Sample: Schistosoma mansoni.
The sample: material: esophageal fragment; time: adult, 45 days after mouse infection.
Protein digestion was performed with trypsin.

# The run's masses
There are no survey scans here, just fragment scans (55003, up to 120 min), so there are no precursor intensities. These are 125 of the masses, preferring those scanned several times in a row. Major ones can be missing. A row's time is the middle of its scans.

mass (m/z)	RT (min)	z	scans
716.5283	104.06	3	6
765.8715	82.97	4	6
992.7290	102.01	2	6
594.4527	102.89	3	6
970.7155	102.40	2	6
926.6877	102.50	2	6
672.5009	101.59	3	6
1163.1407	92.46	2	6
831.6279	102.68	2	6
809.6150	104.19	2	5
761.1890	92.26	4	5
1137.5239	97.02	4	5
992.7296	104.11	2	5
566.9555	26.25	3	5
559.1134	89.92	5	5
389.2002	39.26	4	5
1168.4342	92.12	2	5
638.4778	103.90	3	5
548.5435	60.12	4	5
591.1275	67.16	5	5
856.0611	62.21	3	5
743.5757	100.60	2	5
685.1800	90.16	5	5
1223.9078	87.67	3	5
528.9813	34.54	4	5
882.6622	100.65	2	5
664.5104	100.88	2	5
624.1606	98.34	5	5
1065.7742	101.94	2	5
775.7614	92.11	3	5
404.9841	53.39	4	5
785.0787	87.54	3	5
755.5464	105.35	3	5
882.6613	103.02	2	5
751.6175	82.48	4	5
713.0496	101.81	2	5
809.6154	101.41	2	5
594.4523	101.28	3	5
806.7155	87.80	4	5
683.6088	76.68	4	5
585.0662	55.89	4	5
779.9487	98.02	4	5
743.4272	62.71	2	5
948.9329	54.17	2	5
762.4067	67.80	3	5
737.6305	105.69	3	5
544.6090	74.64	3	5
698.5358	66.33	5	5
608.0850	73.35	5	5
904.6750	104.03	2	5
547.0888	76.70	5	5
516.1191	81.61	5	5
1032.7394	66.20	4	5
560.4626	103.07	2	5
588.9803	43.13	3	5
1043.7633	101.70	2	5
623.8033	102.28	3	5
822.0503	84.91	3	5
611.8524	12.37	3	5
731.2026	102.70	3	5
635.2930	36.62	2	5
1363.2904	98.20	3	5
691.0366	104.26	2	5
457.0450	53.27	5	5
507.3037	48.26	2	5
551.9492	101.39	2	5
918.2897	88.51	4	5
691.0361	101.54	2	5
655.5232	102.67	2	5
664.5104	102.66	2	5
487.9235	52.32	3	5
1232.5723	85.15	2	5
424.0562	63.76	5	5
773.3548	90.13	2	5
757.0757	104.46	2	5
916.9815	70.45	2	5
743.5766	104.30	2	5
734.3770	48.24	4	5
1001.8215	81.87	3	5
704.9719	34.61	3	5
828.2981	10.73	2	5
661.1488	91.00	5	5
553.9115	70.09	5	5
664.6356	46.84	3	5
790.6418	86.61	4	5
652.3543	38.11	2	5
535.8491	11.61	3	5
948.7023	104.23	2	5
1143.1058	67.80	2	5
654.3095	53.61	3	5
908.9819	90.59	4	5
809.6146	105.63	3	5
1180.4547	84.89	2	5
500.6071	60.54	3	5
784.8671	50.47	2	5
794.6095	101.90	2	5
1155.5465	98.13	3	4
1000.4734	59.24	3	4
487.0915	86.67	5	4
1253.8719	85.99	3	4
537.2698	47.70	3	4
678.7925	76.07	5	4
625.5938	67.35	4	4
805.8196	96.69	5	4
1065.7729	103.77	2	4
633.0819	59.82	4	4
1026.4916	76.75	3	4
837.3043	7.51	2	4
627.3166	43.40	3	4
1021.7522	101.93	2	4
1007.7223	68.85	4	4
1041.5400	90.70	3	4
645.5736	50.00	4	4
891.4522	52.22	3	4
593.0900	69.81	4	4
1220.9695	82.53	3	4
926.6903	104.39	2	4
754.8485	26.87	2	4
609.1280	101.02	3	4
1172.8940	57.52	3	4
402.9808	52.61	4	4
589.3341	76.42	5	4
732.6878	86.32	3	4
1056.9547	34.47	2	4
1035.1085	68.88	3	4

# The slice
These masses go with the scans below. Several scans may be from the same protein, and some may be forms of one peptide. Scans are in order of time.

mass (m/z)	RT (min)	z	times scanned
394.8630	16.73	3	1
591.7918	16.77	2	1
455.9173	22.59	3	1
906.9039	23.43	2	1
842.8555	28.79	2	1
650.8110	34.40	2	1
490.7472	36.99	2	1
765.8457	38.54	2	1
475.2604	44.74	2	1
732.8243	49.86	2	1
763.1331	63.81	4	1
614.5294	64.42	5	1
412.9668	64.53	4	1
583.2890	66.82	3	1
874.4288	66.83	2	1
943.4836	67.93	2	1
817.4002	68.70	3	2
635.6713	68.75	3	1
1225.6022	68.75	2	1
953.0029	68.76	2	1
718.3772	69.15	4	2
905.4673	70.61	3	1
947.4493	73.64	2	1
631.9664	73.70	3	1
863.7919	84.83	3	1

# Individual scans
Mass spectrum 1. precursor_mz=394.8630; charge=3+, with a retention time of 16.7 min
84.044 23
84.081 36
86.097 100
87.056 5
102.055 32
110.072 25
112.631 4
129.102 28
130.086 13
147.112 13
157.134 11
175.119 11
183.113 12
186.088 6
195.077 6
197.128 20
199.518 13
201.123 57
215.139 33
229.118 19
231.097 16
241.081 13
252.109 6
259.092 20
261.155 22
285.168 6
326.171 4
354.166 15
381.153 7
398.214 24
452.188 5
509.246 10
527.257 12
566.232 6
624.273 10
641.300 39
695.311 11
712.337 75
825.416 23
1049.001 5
Top hit: VEELANEHNK (very strong, 99%)
Protein: Dynein heavy chain, cytoplasmic (A0A3Q0KQP0)
Ions assigned: 84.04 is immonium E-H2O; 84.08 is immonium K-NH3; 86.10 is immonium L/I; 87.06 is immonium N; 102.06 is immonium E; 110.07 is immonium H; 129.10 is y1-H2O; 130.09 is y1-NH3; 147.11 is y1; 186.09 is internal AN; 201.12 is a2; 229.12 is b2; 231.10 is internal EE-CO; 241.08 is internal EE-H2O; 252.11 is internal HN; 259.09 is internal EE; 261.16 is y2; 381.15 is internal NEH; 398.21 is y3; 452.19 is internal ANEH; 509.25 is y4-H2O; 527.26 is y4; 624.27 is y5-NH3; 641.30 is y5; 695.31 is y6-NH3; 712.34 is y6; 825.42 is y7

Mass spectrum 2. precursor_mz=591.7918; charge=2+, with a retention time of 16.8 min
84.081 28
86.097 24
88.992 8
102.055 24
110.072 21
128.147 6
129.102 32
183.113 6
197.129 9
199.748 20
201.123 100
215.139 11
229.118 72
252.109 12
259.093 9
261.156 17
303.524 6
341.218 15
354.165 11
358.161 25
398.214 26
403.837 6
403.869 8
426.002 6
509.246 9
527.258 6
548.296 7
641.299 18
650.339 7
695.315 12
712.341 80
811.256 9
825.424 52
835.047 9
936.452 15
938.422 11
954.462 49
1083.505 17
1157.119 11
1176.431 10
Same neutral mass as scan 1, at another charge and at about the same time. Shared peaks include that scan's b2, y2, y3, y4, y5, y6 and y7.
Top hit: VEELANEHNK (very strong, 99%)
Protein: Dynein heavy chain, cytoplasmic (A0A3Q0KQP0)
Ions assigned: 84.08 is immonium K-NH3; 86.10 is immonium L/I; 102.06 is immonium E; 110.07 is immonium H; 129.10 is y1-H2O; 201.12 is a2; 229.12 is b2; 252.11 is internal HN; 259.09 is internal EE; 261.16 is y2; 358.16 is b3; 398.21 is y3; 509.25 is y4-H2O; 527.26 is y4; 641.30 is y5; 695.32 is y6-NH3; 712.34 is y6; 825.42 is y7; 936.45 is y8-H2O; 954.46 is y8; 1083.51 is y9

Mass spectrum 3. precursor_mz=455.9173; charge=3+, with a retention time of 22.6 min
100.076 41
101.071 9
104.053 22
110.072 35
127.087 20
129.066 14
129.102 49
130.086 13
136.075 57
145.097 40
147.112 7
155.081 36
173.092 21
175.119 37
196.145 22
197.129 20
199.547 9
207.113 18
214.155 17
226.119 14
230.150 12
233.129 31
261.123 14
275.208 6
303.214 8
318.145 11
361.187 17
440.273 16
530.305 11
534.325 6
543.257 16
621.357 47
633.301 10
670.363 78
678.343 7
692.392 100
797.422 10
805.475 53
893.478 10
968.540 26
Top hit: ATAGPYIASGTTKK (very strong, 99%)
Protein: Proteasome subunit beta (A0A5K4F079)
Ions assigned: 101.07 is internal AG-CO; 129.07 is internal AG; 129.10 is y1-H2O; 130.09 is y1-NH3; 136.08 is immonium Y; 145.10 is a2; 147.11 is y1; 155.08 is b2-H2O; 173.09 is b2; 226.12 is b3-H2O; 230.15 is y4-H2O^2; 233.13 is internal PY-CO; 261.12 is internal PY; 275.21 is y2; 318.15 is internal GPY; 534.33 is y5; 543.26 is b6-H2O; 621.36 is y6; 692.39 is y7; 805.48 is y8; 968.54 is y9

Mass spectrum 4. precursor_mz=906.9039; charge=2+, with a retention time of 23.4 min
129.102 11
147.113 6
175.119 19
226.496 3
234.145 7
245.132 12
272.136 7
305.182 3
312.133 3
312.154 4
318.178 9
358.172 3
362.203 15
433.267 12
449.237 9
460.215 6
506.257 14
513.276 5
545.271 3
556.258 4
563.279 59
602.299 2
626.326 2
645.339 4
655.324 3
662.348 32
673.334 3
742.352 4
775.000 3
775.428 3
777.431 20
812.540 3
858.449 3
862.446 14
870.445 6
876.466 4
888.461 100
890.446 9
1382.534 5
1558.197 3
Top hit: KGGDNSTGDNDASYLGNK (weak, 60%) or something else (weak, 40%)
Protein: Dynein heavy chain, cytoplasmic (A0A3Q0KQP0), if the peptide is right
Ions assigned: 129.10 is y1-H2O; 147.11 is y1; 318.18 is y3; 358.17 is b4; 1382.53 is b14

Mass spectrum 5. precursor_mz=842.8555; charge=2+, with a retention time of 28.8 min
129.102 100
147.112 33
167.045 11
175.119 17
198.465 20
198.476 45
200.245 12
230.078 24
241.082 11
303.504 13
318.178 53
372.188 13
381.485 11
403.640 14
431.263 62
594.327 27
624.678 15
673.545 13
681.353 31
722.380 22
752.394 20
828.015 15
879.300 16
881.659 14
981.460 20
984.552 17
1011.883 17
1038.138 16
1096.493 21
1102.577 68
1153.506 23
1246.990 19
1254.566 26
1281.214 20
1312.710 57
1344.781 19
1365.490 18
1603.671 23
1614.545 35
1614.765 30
Top hit: GGDNSTGDNDASYLGNK (very strong, 99%)
Protein: Dynein heavy chain, cytoplasmic (A0A3Q0KQP0)
Ions assigned: 129.10 is y1-H2O; 147.11 is y1; 230.08 is b3; 318.18 is y3; 431.26 is y4; 594.33 is y5; 681.35 is y6; 752.39 is y7; 981.46 is y9; 1096.49 is y10; 1153.51 is y11; 1254.57 is y12

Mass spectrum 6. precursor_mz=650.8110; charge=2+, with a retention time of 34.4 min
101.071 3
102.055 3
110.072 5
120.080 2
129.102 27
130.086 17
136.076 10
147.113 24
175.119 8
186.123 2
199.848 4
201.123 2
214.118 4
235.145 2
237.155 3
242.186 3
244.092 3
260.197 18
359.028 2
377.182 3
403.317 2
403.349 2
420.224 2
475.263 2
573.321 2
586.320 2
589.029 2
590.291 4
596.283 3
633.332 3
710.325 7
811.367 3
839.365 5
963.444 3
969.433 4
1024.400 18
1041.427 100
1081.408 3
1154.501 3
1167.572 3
Top hit: RYEFNESDLK (very strong, 99%)
Protein: Dynein heavy chain, cytoplasmic (A0A3Q0KQP0)
Ions assigned: 102.06 is immonium E; 120.08 is immonium F; 129.10 is y1-H2O; 130.09 is y1-NH3; 136.08 is immonium Y; 147.11 is y1; 242.19 is y2-H2O; 244.09 is internal NE; 260.20 is y2; 596.28 is b4; 710.33 is b5; 839.37 is b6; 963.44 is y8-H2O; 1024.40 is b8-NH3; 1041.43 is b8; 1154.50 is b9

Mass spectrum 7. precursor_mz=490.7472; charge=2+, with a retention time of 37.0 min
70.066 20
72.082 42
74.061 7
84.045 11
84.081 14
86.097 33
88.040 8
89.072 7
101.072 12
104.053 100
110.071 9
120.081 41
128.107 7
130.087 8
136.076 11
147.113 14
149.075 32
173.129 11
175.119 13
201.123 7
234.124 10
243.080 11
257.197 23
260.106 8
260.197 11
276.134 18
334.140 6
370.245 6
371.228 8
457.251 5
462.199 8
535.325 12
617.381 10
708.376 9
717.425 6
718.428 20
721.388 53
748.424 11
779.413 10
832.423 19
Top hit: MQGEFQLK (very strong, 99%)
Protein: Dynein heavy chain, cytoplasmic (A0A3Q0KQP0)
Ions assigned: 84.05 is immonium E-H2O; 84.08 is immonium K-NH3; 86.10 is immonium L/I; 101.07 is immonium Q; 104.05 is immonium M; 120.08 is immonium F; 130.09 is y1-NH3; 147.11 is y1; 243.08 is b2-NH3; 260.11 is b2; 260.20 is y2; 276.13 is internal FQ; 334.14 is internal GEF; 370.25 is y3-H2O; 371.23 is y3-NH3; 462.20 is internal QGEF; 535.33 is y4; 721.39 is y6; 832.42 is y7-NH3

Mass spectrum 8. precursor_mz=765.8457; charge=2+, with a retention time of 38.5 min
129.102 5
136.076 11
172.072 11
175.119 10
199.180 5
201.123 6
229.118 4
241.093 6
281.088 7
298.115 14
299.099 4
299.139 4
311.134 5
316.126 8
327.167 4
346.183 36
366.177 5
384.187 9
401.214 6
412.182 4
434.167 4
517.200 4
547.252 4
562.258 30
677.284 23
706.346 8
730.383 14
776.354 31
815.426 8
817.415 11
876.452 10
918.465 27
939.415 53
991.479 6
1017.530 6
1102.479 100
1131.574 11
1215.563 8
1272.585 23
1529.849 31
Top hit: NGSGIYYVDTDGNR (very strong, 99%)
Protein: Proteasome subunit beta (A0A5K4F079)
Ions assigned: 136.08 is immonium Y; 172.07 is b2; 175.12 is y1; 241.09 is b3-H2O; 298.12 is b4-H2O; 299.10 is b4-NH3; 316.13 is b4; 346.18 is y3; 412.18 is b5-NH3; 562.26 is y5; 677.28 is y6; 776.35 is y7; 939.42 is y8; 1102.48 is y9; 1215.56 is y10; 1272.59 is y11
Another precursor seems to contribute: DLTANVTSPSGVSQR, 2+, precursor 766.39. Ions: 229.12 is b2; 730.38 is y7; 817.42 is y8; 918.47 is y9; 1017.53 is y10; 1131.57 is y11

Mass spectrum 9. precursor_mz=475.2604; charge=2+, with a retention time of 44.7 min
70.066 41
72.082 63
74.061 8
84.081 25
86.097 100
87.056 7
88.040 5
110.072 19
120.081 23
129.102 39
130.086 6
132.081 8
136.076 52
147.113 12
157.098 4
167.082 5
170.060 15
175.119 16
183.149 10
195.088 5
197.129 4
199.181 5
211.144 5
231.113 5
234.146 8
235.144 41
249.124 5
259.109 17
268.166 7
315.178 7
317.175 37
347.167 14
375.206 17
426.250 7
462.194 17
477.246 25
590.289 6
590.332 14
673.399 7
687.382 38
Top hit: YVPLGWSK (very strong, 99%)
Protein: Dynein heavy chain, cytoplasmic (A0A3Q0KQP0)
Ions assigned: 70.07 is immonium P; 72.08 is immonium V; 84.08 is immonium K-NH3; 86.10 is immonium L/I; 129.10 is y1-H2O; 130.09 is y1-NH3; 136.08 is immonium Y; 147.11 is y1; 183.15 is internal PL-CO; 197.13 is internal VP; 211.14 is internal PL; 234.15 is y2; 235.14 is a2; 268.17 is internal PLG; 477.25 is y4; 590.33 is y5; 687.38 is y6

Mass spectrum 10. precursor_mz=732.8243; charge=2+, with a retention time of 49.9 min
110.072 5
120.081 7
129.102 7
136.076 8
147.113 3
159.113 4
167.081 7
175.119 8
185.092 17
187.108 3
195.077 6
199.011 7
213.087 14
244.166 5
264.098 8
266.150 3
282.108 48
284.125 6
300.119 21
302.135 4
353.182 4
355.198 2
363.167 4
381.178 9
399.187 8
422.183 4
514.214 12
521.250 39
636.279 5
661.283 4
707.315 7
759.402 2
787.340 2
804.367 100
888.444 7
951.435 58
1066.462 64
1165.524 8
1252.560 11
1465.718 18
Top hit: DPSVDFPADVC(cam)SR (very strong, 99%)
Protein: Dynein heavy chain, cytoplasmic (A0A3Q0KQP0)
Ions assigned: 120.08 is immonium F; 159.11 is internal SV-CO; 175.12 is y1; 185.09 is a2; 187.11 is internal SV; 195.08 is b2-H2O; 213.09 is b2; 282.11 is b3-H2O; 284.13 is internal PAD; 300.12 is b3; 302.14 is internal SVD; 381.18 is b4-H2O; 399.19 is b4; 422.18 is y3; 514.21 is b5; 521.25 is y4; 636.28 is y5; 661.28 is b6; 707.32 is y6; 787.34 is y7-NH3; 804.37 is y7; 951.44 is y8; 1066.46 is y9; 1165.52 is y10; 1252.56 is y11

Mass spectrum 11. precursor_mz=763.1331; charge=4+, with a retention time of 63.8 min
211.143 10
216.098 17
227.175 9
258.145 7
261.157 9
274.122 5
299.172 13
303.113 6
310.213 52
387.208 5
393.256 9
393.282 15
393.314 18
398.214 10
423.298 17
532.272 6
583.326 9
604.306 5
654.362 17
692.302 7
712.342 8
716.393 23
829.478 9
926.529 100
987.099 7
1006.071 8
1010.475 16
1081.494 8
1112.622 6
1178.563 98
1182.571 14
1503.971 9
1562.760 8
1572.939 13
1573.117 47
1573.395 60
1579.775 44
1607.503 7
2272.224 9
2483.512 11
Against scan 2, this peptide measures about 1866.93 Da heavier. Shared peaks include that scan's y2, y3 and y6.
Top hit: ANIPVLLC(cam)AAQGFDPSGRVEELANEHNK (weak, 60%) or something else (weak, 40%)
Protein: Dynein heavy chain, cytoplasmic (A0A3Q0KQP0), if the peptide is right
Ions assigned: 261.16 is y2; 299.17 is b3; 398.21 is y3; 712.34 is y6; 1182.57 is y10; 1562.76 is y14-NH3; 1579.78 is y14

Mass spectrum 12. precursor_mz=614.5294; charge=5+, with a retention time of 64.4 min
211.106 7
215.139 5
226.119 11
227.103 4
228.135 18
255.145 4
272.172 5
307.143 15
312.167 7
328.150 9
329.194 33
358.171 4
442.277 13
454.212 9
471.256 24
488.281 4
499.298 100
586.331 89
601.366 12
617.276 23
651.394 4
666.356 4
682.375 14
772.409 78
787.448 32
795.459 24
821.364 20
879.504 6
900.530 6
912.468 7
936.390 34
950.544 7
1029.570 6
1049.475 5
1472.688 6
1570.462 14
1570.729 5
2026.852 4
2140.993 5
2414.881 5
Top hit: NVHLASGWLVQM(ox)EKKLHSVQPHPNFR (very weak, 25%) or SQLGRLSALFFNIMQDQWLTYKRPR (very weak, 5%) or something else (moderate, 70%)
Protein: Dynein heavy chain, cytoplasmic (A0A3Q0KQP0), if the peptide is right
Ions assigned for the leading candidate: 666.36 is y11^2

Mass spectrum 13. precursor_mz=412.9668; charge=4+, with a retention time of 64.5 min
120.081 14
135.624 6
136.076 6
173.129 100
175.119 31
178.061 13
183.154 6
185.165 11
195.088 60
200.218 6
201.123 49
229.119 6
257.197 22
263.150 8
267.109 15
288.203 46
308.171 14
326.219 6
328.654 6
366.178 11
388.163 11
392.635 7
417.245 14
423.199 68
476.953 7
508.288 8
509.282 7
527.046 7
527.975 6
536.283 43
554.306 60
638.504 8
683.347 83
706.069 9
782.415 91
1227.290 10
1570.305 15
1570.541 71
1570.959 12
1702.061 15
Top hit: GHLDLMSIVEHEIR (very strong, 99%)
Protein: Dynein heavy chain, cytoplasmic (A0A3Q0KQP0)
Ions assigned: 173.13 is internal SI-CO; 175.12 is y1; 195.09 is b2; 201.12 is internal SI; 229.12 is internal LD; 267.11 is internal EH; 288.20 is y2; 308.17 is b3; 366.18 is internal HLD; 417.25 is y3; 423.20 is b4; 508.29 is a5; 536.28 is b5; 554.31 is y4; 683.35 is y5; 782.42 is y6

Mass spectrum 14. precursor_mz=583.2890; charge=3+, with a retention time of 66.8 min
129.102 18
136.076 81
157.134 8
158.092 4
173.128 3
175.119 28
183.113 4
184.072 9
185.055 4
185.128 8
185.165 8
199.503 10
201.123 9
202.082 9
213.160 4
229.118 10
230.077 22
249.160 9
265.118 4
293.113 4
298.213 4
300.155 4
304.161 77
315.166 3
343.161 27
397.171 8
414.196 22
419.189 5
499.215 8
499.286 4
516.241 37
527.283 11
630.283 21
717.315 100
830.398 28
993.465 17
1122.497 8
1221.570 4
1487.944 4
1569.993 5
Top hit: NDLALVEYLSNPDER (very strong, 99%)
Protein: Dynein heavy chain, cytoplasmic (A0A3Q0KQP0)
Ions assigned: 136.08 is immonium Y; 157.13 is internal LA-CO; 158.09 is y1-NH3; 173.13 is internal LS-CO; 175.12 is y1; 183.11 is internal LS-H2O; 185.13 is internal LA; 185.17 is internal LV-CO; 201.12 is internal LS; 202.08 is a2; 213.16 is internal LV; 229.12 is internal DL; 230.08 is b2; 265.12 is internal EY-CO; 293.11 is internal EY; 298.21 is internal LAL; 300.16 is internal DLA; 304.16 is y2; 315.17 is a3; 343.16 is b3; 397.17 is b4-NH3; 414.20 is b4; 419.19 is y3; 499.22 is y4-NH3; 499.29 is a5; 516.24 is y4; 527.28 is b5; 630.28 is y5; 717.32 is y6; 830.40 is y7; 993.47 is y8; 1122.50 is y9; 1221.57 is y10

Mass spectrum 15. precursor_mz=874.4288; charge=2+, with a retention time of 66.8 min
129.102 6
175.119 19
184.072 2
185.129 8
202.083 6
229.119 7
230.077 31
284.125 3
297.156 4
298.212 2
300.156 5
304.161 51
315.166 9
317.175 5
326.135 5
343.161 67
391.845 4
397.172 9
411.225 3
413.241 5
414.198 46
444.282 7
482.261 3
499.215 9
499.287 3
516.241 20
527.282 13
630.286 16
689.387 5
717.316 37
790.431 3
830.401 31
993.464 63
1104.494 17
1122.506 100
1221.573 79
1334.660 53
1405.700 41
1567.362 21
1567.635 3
Same neutral mass as scan 14, in a different charge state and at about the same time. The peaks in common include that scan's y2, y4, y5, y6, y7, y8, y9 and y10.
Top hit: NDLALVEYLSNPDER (very strong, 99%)
Protein: Dynein heavy chain, cytoplasmic (A0A3Q0KQP0)
Ions assigned: 175.12 is y1; 185.13 is internal LA; 202.08 is a2; 229.12 is internal DL; 230.08 is b2; 298.21 is internal LAL; 300.16 is internal DLA; 304.16 is y2; 315.17 is a3; 326.14 is b3-NH3; 343.16 is b3; 397.17 is b4-NH3; 413.24 is internal DLAL; 414.20 is b4; 499.22 is y4-NH3; 499.29 is a5; 516.24 is y4; 527.28 is b5; 630.29 is y5; 717.32 is y6; 830.40 is y7; 993.46 is y8; 1104.49 is y9-H2O; 1122.51 is y9; 1221.57 is y10; 1334.66 is y11; 1405.70 is y12

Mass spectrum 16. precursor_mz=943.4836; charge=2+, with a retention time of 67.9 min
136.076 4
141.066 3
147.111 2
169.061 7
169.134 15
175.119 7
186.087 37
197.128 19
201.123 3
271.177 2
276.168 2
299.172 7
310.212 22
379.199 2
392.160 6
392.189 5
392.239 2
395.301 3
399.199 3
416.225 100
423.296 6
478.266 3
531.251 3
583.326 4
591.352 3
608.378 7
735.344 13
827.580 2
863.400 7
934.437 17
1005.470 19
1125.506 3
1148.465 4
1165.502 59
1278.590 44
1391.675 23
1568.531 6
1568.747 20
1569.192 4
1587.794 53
Top hit: ANIPVLLC(cam)AAQGFDPSGR (very strong, 99%)
Protein: Dynein heavy chain, cytoplasmic (A0A3Q0KQP0)
Ions assigned: 169.06 is b2-NH3; 169.13 is internal PV-CO; 175.12 is y1; 186.09 is b2; 197.13 is internal PV; 271.18 is a3; 299.17 is b3; 310.21 is internal IPV; 379.20 is b4-NH3; 399.20 is y4-NH3; 416.23 is y4; 423.30 is internal IPVL; 478.27 is b5-NH3; 531.25 is y5; 583.33 is internal PVLLC(cam); 591.35 is b6-NH3; 608.38 is b6; 735.34 is y7; 863.40 is y8; 934.44 is y9; 1005.47 is y10; 1165.50 is y11; 1278.59 is y12; 1391.68 is y13; 1587.79 is y15

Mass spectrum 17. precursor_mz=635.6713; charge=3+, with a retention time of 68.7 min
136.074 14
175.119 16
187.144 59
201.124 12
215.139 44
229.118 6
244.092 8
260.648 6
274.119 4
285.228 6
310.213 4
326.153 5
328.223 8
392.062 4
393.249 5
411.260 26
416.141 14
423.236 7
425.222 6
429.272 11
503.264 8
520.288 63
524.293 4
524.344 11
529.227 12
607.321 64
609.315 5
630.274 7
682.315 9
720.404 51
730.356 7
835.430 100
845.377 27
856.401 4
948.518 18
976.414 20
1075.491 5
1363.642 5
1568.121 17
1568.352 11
Top hit: TLITIGDQDIDLSPTFR (very strong, 99%)
Protein: Dynein heavy chain, cytoplasmic (A0A3Q0KQP0)
Ions assigned: 175.12 is y1; 187.14 is a2; 201.12 is internal LS; 215.14 is b2; 229.12 is internal DI; 244.09 is internal DQ; 260.65 is y4^2; 310.21 is b3-H2O; 328.22 is b3; 411.26 is b4-H2O; 416.14 is internal GDQD; 423.24 is y3; 429.27 is b4; 503.26 is y4-NH3; 520.29 is y4; 524.34 is b5-H2O; 607.32 is y5; 720.40 is y6; 730.36 is y13-NH3^2; 835.43 is y7; 948.52 is y8; 1363.64 is y12
Another precursor seems to contribute: FSGIPPMVVMYSQYER, 3+, precursor 635.31. Ions: 682.32 is y5; 845.38 is y6; 976.41 is y7; 1075.49 is y8

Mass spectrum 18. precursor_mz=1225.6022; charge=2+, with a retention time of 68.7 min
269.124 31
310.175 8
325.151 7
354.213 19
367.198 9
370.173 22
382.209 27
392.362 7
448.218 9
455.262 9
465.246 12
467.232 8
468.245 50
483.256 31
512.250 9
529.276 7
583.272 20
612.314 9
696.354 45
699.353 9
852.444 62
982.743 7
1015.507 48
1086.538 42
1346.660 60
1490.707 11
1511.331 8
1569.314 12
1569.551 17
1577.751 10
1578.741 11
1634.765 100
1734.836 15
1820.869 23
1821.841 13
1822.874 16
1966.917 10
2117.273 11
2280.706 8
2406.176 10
Top hit: TPGNLFSVGSGSPYAYGVLDTGYK (very strong, 99%)
Protein: Proteasome subunit beta (A0A5K4F079)
Ions assigned: 269.12 is internal PGN; 310.18 is y2; 367.20 is y3; 370.17 is b4; 382.21 is internal PGNL; 455.26 is a5; 465.25 is b5-H2O; 468.25 is y4; 483.26 is b5; 529.28 is internal PGNLF; 583.27 is y5; 612.31 is b6-H2O; 696.35 is y6; 852.44 is y8; 1015.51 is y9; 1086.54 is y10; 1346.66 is y12; 1490.71 is y14; 1577.75 is y15; 1578.74 is y15 13C; 1634.77 is y16; 1820.87 is y18

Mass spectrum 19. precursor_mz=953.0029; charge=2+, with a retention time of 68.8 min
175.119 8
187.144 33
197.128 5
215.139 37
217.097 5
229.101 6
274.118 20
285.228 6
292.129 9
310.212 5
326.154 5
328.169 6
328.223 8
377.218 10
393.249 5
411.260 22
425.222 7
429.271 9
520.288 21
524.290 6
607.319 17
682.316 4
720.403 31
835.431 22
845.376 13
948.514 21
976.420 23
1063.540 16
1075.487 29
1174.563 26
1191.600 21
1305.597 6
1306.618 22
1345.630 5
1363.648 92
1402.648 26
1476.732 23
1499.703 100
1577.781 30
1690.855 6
The same neutral mass as scan 17, in a different charge state and at about the same time. Shared peaks include scan 17's b4, y1, y4, y5, y6, y7, y8 and y12.
Top hit: TLITIGDQDIDLSPTFR (very strong, 99%)
Protein: Dynein heavy chain, cytoplasmic (A0A3Q0KQP0)
Ions assigned: 175.12 is y1; 187.14 is a2; 197.13 is b2-H2O; 215.14 is b2; 310.21 is b3-H2O; 328.22 is b3; 411.26 is b4-H2O; 429.27 is b4; 520.29 is y4; 607.32 is y5; 720.40 is y6; 835.43 is y7; 948.51 is y8; 1063.54 is y9; 1174.56 is y10-NH3; 1191.60 is y10; 1306.62 is y11; 1345.63 is y12-H2O; 1363.65 is y12; 1476.73 is y13; 1577.78 is y14; 1690.86 is y15
Another precursor seems to contribute: FSGIPPMVVMYSQYER, 2+, precursor 952.46. Ions: 292.13 is b3; 682.32 is y5; 845.38 is y6; 976.42 is y7; 1075.49 is y8; 1305.60 is y10; 1402.65 is y11; 1499.70 is y12

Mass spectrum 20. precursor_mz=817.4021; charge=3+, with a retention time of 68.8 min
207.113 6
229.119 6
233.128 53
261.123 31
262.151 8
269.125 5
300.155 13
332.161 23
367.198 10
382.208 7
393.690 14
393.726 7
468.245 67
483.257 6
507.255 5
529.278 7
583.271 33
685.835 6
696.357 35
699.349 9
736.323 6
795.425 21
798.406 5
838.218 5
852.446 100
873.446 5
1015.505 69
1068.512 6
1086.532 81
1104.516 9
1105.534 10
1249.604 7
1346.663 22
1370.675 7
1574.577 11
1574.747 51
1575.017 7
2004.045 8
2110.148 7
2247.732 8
Same neutral mass as scan 18, in a different charge state and at about the same time. The peaks in common include that scan's b5, y3, y4, y5, y6, y8, y9 and y12.
Top hit: TPGNLFSVGSGSPYAYGVLDTGYK (very strong, 99%)
Protein: Proteasome subunit beta (A0A5K4F079)
Ions assigned: 229.12 is internal LD; 233.13 is internal PY-CO; 261.12 is internal PY; 269.13 is internal PGN; 332.16 is internal PYA; 367.20 is y3; 382.21 is internal PGNL; 468.25 is y4; 483.26 is b5; 529.28 is internal PGNLF; 583.27 is y5; 696.36 is y6; 699.35 is b7-H2O; 795.43 is y7; 798.41 is b8-H2O; 852.45 is y8; 873.45 is b9; 1015.51 is y9; 1249.60 is y11; 1346.66 is y12

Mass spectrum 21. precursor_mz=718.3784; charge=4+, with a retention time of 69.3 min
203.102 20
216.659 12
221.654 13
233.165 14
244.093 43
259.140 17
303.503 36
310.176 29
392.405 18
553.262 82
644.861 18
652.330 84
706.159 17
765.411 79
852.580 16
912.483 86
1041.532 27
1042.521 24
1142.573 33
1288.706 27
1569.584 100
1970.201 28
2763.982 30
Top hit: RFNRYPLIIDPSGQATEFLVNEYK (strong, 90%)
Protein: Dynein heavy chain, cytoplasmic (A0A3Q0KQP0)
Ions assigned: 244.09 is internal NE; 310.18 is y2; 553.26 is y4; 644.86 is b10^2; 652.33 is y5; 765.41 is y6; 912.48 is y7; 1041.53 is y8; 1142.57 is y9; 1288.71 is b10

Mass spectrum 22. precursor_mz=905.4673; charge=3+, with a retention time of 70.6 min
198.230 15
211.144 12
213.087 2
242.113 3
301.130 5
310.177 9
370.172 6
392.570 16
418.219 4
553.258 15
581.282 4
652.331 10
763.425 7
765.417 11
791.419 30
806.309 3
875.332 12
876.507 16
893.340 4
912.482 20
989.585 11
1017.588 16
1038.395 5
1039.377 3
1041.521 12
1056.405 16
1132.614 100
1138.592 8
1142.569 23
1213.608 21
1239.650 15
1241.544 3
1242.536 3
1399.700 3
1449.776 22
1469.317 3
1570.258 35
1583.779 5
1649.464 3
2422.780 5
Relative to scan 21, this peptide measures about 156.10 Da lighter. Recurring here: that scan's y2, y4, y5, y6, y7, y8 and y9. Moved by the same mass: that scan's b10 to 1132.61 (b9 here).
Top hit: FNRYPLIIDPSGQATEFLVNEYK (very strong, 99%)
Protein: Dynein heavy chain, cytoplasmic (A0A3Q0KQP0)
Ions assigned: 211.14 is internal PL; 213.09 is internal DP; 242.11 is internal PSG; 310.18 is y2; 370.17 is internal PSGQ; 418.22 is b3; 553.26 is y4; 581.28 is b4; 652.33 is y5; 763.43 is a6; 765.42 is y6; 791.42 is b6; 912.48 is y7; 1017.59 is b8; 1041.52 is y8; 1132.61 is b9; 1138.59 is b20^2; 1142.57 is y9; 1213.61 is y10
Another precursor seems to contribute: YHNEDFSYPIPITSDGEYILTLK, 3+, precursor 905.78. Ions: 301.13 is b2; 806.31 is b6; 893.34 is b7; 1056.41 is b8; 1239.65 is y11; 1449.78 is y13

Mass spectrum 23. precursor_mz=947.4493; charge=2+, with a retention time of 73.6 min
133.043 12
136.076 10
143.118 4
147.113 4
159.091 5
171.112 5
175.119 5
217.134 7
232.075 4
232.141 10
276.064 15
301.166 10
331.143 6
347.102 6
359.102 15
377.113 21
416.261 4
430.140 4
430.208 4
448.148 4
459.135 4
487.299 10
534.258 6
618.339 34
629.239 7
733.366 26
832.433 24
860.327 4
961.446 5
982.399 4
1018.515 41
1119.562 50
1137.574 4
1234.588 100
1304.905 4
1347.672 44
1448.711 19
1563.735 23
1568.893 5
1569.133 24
Top hit: VAC(cam)DTIDTWVDMAALGR (very strong, 99%)
Protein: Dynein heavy chain, cytoplasmic (A0A3Q0KQP0)
Ions assigned: 133.04 is immonium C(cam); 143.12 is a2; 159.09 is immonium W; 171.11 is b2; 175.12 is y1; 232.08 is internal AC(cam); 232.14 is y2; 276.06 is internal C(cam)D; 331.14 is b3; 347.10 is internal AC(cam)D; 359.10 is internal C(cam)DT-H2O; 377.11 is internal C(cam)DT; 416.26 is y4; 448.15 is internal AC(cam)DT; 487.30 is y5; 618.34 is y6; 733.37 is y7; 832.43 is y8; 1018.52 is y9; 1119.56 is y10; 1234.59 is y11; 1347.67 is y12; 1448.71 is y13; 1563.74 is y14

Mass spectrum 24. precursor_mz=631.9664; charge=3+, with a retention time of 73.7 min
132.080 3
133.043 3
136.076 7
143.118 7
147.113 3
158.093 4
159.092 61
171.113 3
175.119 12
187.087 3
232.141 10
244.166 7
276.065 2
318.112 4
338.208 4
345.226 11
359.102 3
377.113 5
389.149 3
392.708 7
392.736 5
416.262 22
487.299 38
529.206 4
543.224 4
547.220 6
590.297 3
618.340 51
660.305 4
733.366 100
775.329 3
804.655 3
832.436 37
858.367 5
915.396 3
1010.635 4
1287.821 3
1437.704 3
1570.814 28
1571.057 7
The same neutral mass as scan 23, in a different charge state and at about the same time. Shared peaks include scan 23's b2, y1, y2, y4, y5, y6, y7 and y8.
Top hit: VAC(cam)DTIDTWVDMAALGR (very strong, 99%)
Protein: Dynein heavy chain, cytoplasmic (A0A3Q0KQP0)
Ions assigned: 133.04 is immonium C(cam); 143.12 is a2; 158.09 is y1-NH3; 159.09 is immonium W; 171.11 is b2; 175.12 is y1; 232.14 is y2; 276.07 is internal C(cam)D; 318.11 is internal DMA; 345.23 is y3; 359.10 is internal C(cam)DT-H2O; 377.11 is internal C(cam)DT; 389.15 is internal DMAA; 416.26 is y4; 487.30 is y5; 529.21 is b5-H2O; 547.22 is b5; 618.34 is y6; 660.31 is b6; 733.37 is y7; 775.33 is b7; 832.44 is y8; 858.37 is b8-H2O

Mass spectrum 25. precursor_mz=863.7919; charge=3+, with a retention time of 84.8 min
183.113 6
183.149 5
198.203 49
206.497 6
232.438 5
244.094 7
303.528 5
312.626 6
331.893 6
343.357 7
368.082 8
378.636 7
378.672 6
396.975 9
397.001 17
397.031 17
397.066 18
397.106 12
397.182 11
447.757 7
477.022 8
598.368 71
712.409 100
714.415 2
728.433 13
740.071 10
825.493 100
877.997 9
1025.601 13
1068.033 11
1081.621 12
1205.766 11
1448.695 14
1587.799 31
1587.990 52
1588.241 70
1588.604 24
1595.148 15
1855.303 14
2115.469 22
Top hit: FGTPLLVQDVESYDSILNPVLNR (weak, 60%) or something else (weak, 40%)
Protein: Dynein heavy chain, cytoplasmic (A0A3Q0KQP0), if the peptide is right
Ions assigned: 598.37 is y5; 712.41 is y6; 728.43 is b7; 825.49 is y7; 1025.60 is y9

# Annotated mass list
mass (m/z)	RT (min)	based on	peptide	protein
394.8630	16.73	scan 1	VEELANEHNK	Dynein heavy chain, cytoplasmic (A0A3Q0KQP0)
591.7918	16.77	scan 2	VEELANEHNK	Dynein heavy chain, cytoplasmic (A0A3Q0KQP0)
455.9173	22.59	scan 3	ATAGPYIASGTTKK	Proteasome subunit beta (A0A5K4F079)
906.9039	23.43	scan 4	KGGDNSTGDNDASYLGNK (uncertain)	Dynein heavy chain, cytoplasmic (A0A3Q0KQP0), if the peptide is right
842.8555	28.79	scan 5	GGDNSTGDNDASYLGNK	Dynein heavy chain, cytoplasmic (A0A3Q0KQP0)
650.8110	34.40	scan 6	RYEFNESDLK	Dynein heavy chain, cytoplasmic (A0A3Q0KQP0)
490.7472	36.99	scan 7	MQGEFQLK	Dynein heavy chain, cytoplasmic (A0A3Q0KQP0)
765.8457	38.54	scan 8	NGSGIYYVDTDGNR	Proteasome subunit beta (A0A5K4F079)
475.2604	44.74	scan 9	YVPLGWSK	Dynein heavy chain, cytoplasmic (A0A3Q0KQP0)
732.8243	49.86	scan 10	DPSVDFPADVC(cam)SR	Dynein heavy chain, cytoplasmic (A0A3Q0KQP0)
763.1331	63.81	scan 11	ANIPVLLC(cam)AAQGFDPSGRVEELANEHNK (uncertain)	Dynein heavy chain, cytoplasmic (A0A3Q0KQP0), if the peptide is right
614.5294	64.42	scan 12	NVHLASGWLVQM(ox)EKKLHSVQPHPNFR (only a guess)	Dynein heavy chain, cytoplasmic (A0A3Q0KQP0), if the peptide is right
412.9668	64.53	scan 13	GHLDLMSIVEHEIR	Dynein heavy chain, cytoplasmic (A0A3Q0KQP0)
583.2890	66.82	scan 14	NDLALVEYLSNPDER	Dynein heavy chain, cytoplasmic (A0A3Q0KQP0)
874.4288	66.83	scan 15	NDLALVEYLSNPDER	Dynein heavy chain, cytoplasmic (A0A3Q0KQP0)
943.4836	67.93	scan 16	ANIPVLLC(cam)AAQGFDPSGR	Dynein heavy chain, cytoplasmic (A0A3Q0KQP0)
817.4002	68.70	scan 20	TPGNLFSVGSGSPYAYGVLDTGYK	Proteasome subunit beta (A0A5K4F079)
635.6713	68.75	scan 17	TLITIGDQDIDLSPTFR	Dynein heavy chain, cytoplasmic (A0A3Q0KQP0)
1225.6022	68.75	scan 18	TPGNLFSVGSGSPYAYGVLDTGYK	Proteasome subunit beta (A0A5K4F079)
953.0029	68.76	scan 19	TLITIGDQDIDLSPTFR	Dynein heavy chain, cytoplasmic (A0A3Q0KQP0)
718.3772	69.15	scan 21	RFNRYPLIIDPSGQATEFLVNEYK	Dynein heavy chain, cytoplasmic (A0A3Q0KQP0)
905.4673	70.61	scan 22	FNRYPLIIDPSGQATEFLVNEYK	Dynein heavy chain, cytoplasmic (A0A3Q0KQP0)
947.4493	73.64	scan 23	VAC(cam)DTIDTWVDMAALGR	Dynein heavy chain, cytoplasmic (A0A3Q0KQP0)
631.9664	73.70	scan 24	VAC(cam)DTIDTWVDMAALGR	Dynein heavy chain, cytoplasmic (A0A3Q0KQP0)
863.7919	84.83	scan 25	FGTPLLVQDVESYDSILNPVLNR (uncertain)	Dynein heavy chain, cytoplasmic (A0A3Q0KQP0), if the peptide is right

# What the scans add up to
- Scans 1, 2, 5, 6, 7, 9, 10, 13, 14, 15, 16, 17, 19, 21, 22, 23 and 24: 13 peptides of Dynein heavy chain, cytoplasmic (A0A3Q0KQP0). These scans cover residues 3640-3654, 3677-3700, 3755-3771, 3778-3790, 3829-3836, 4019-4035, 4130-4171 and 4303-4337 of its 4769 residues. Scans 4, 11, 12 and 25 may belong here too.
- Scans 3, 8, 18 and 20: 3 peptides of Proteasome subunit beta (A0A5K4F079). These scans cover residues 82-95 and 169-206 of its 264 residues.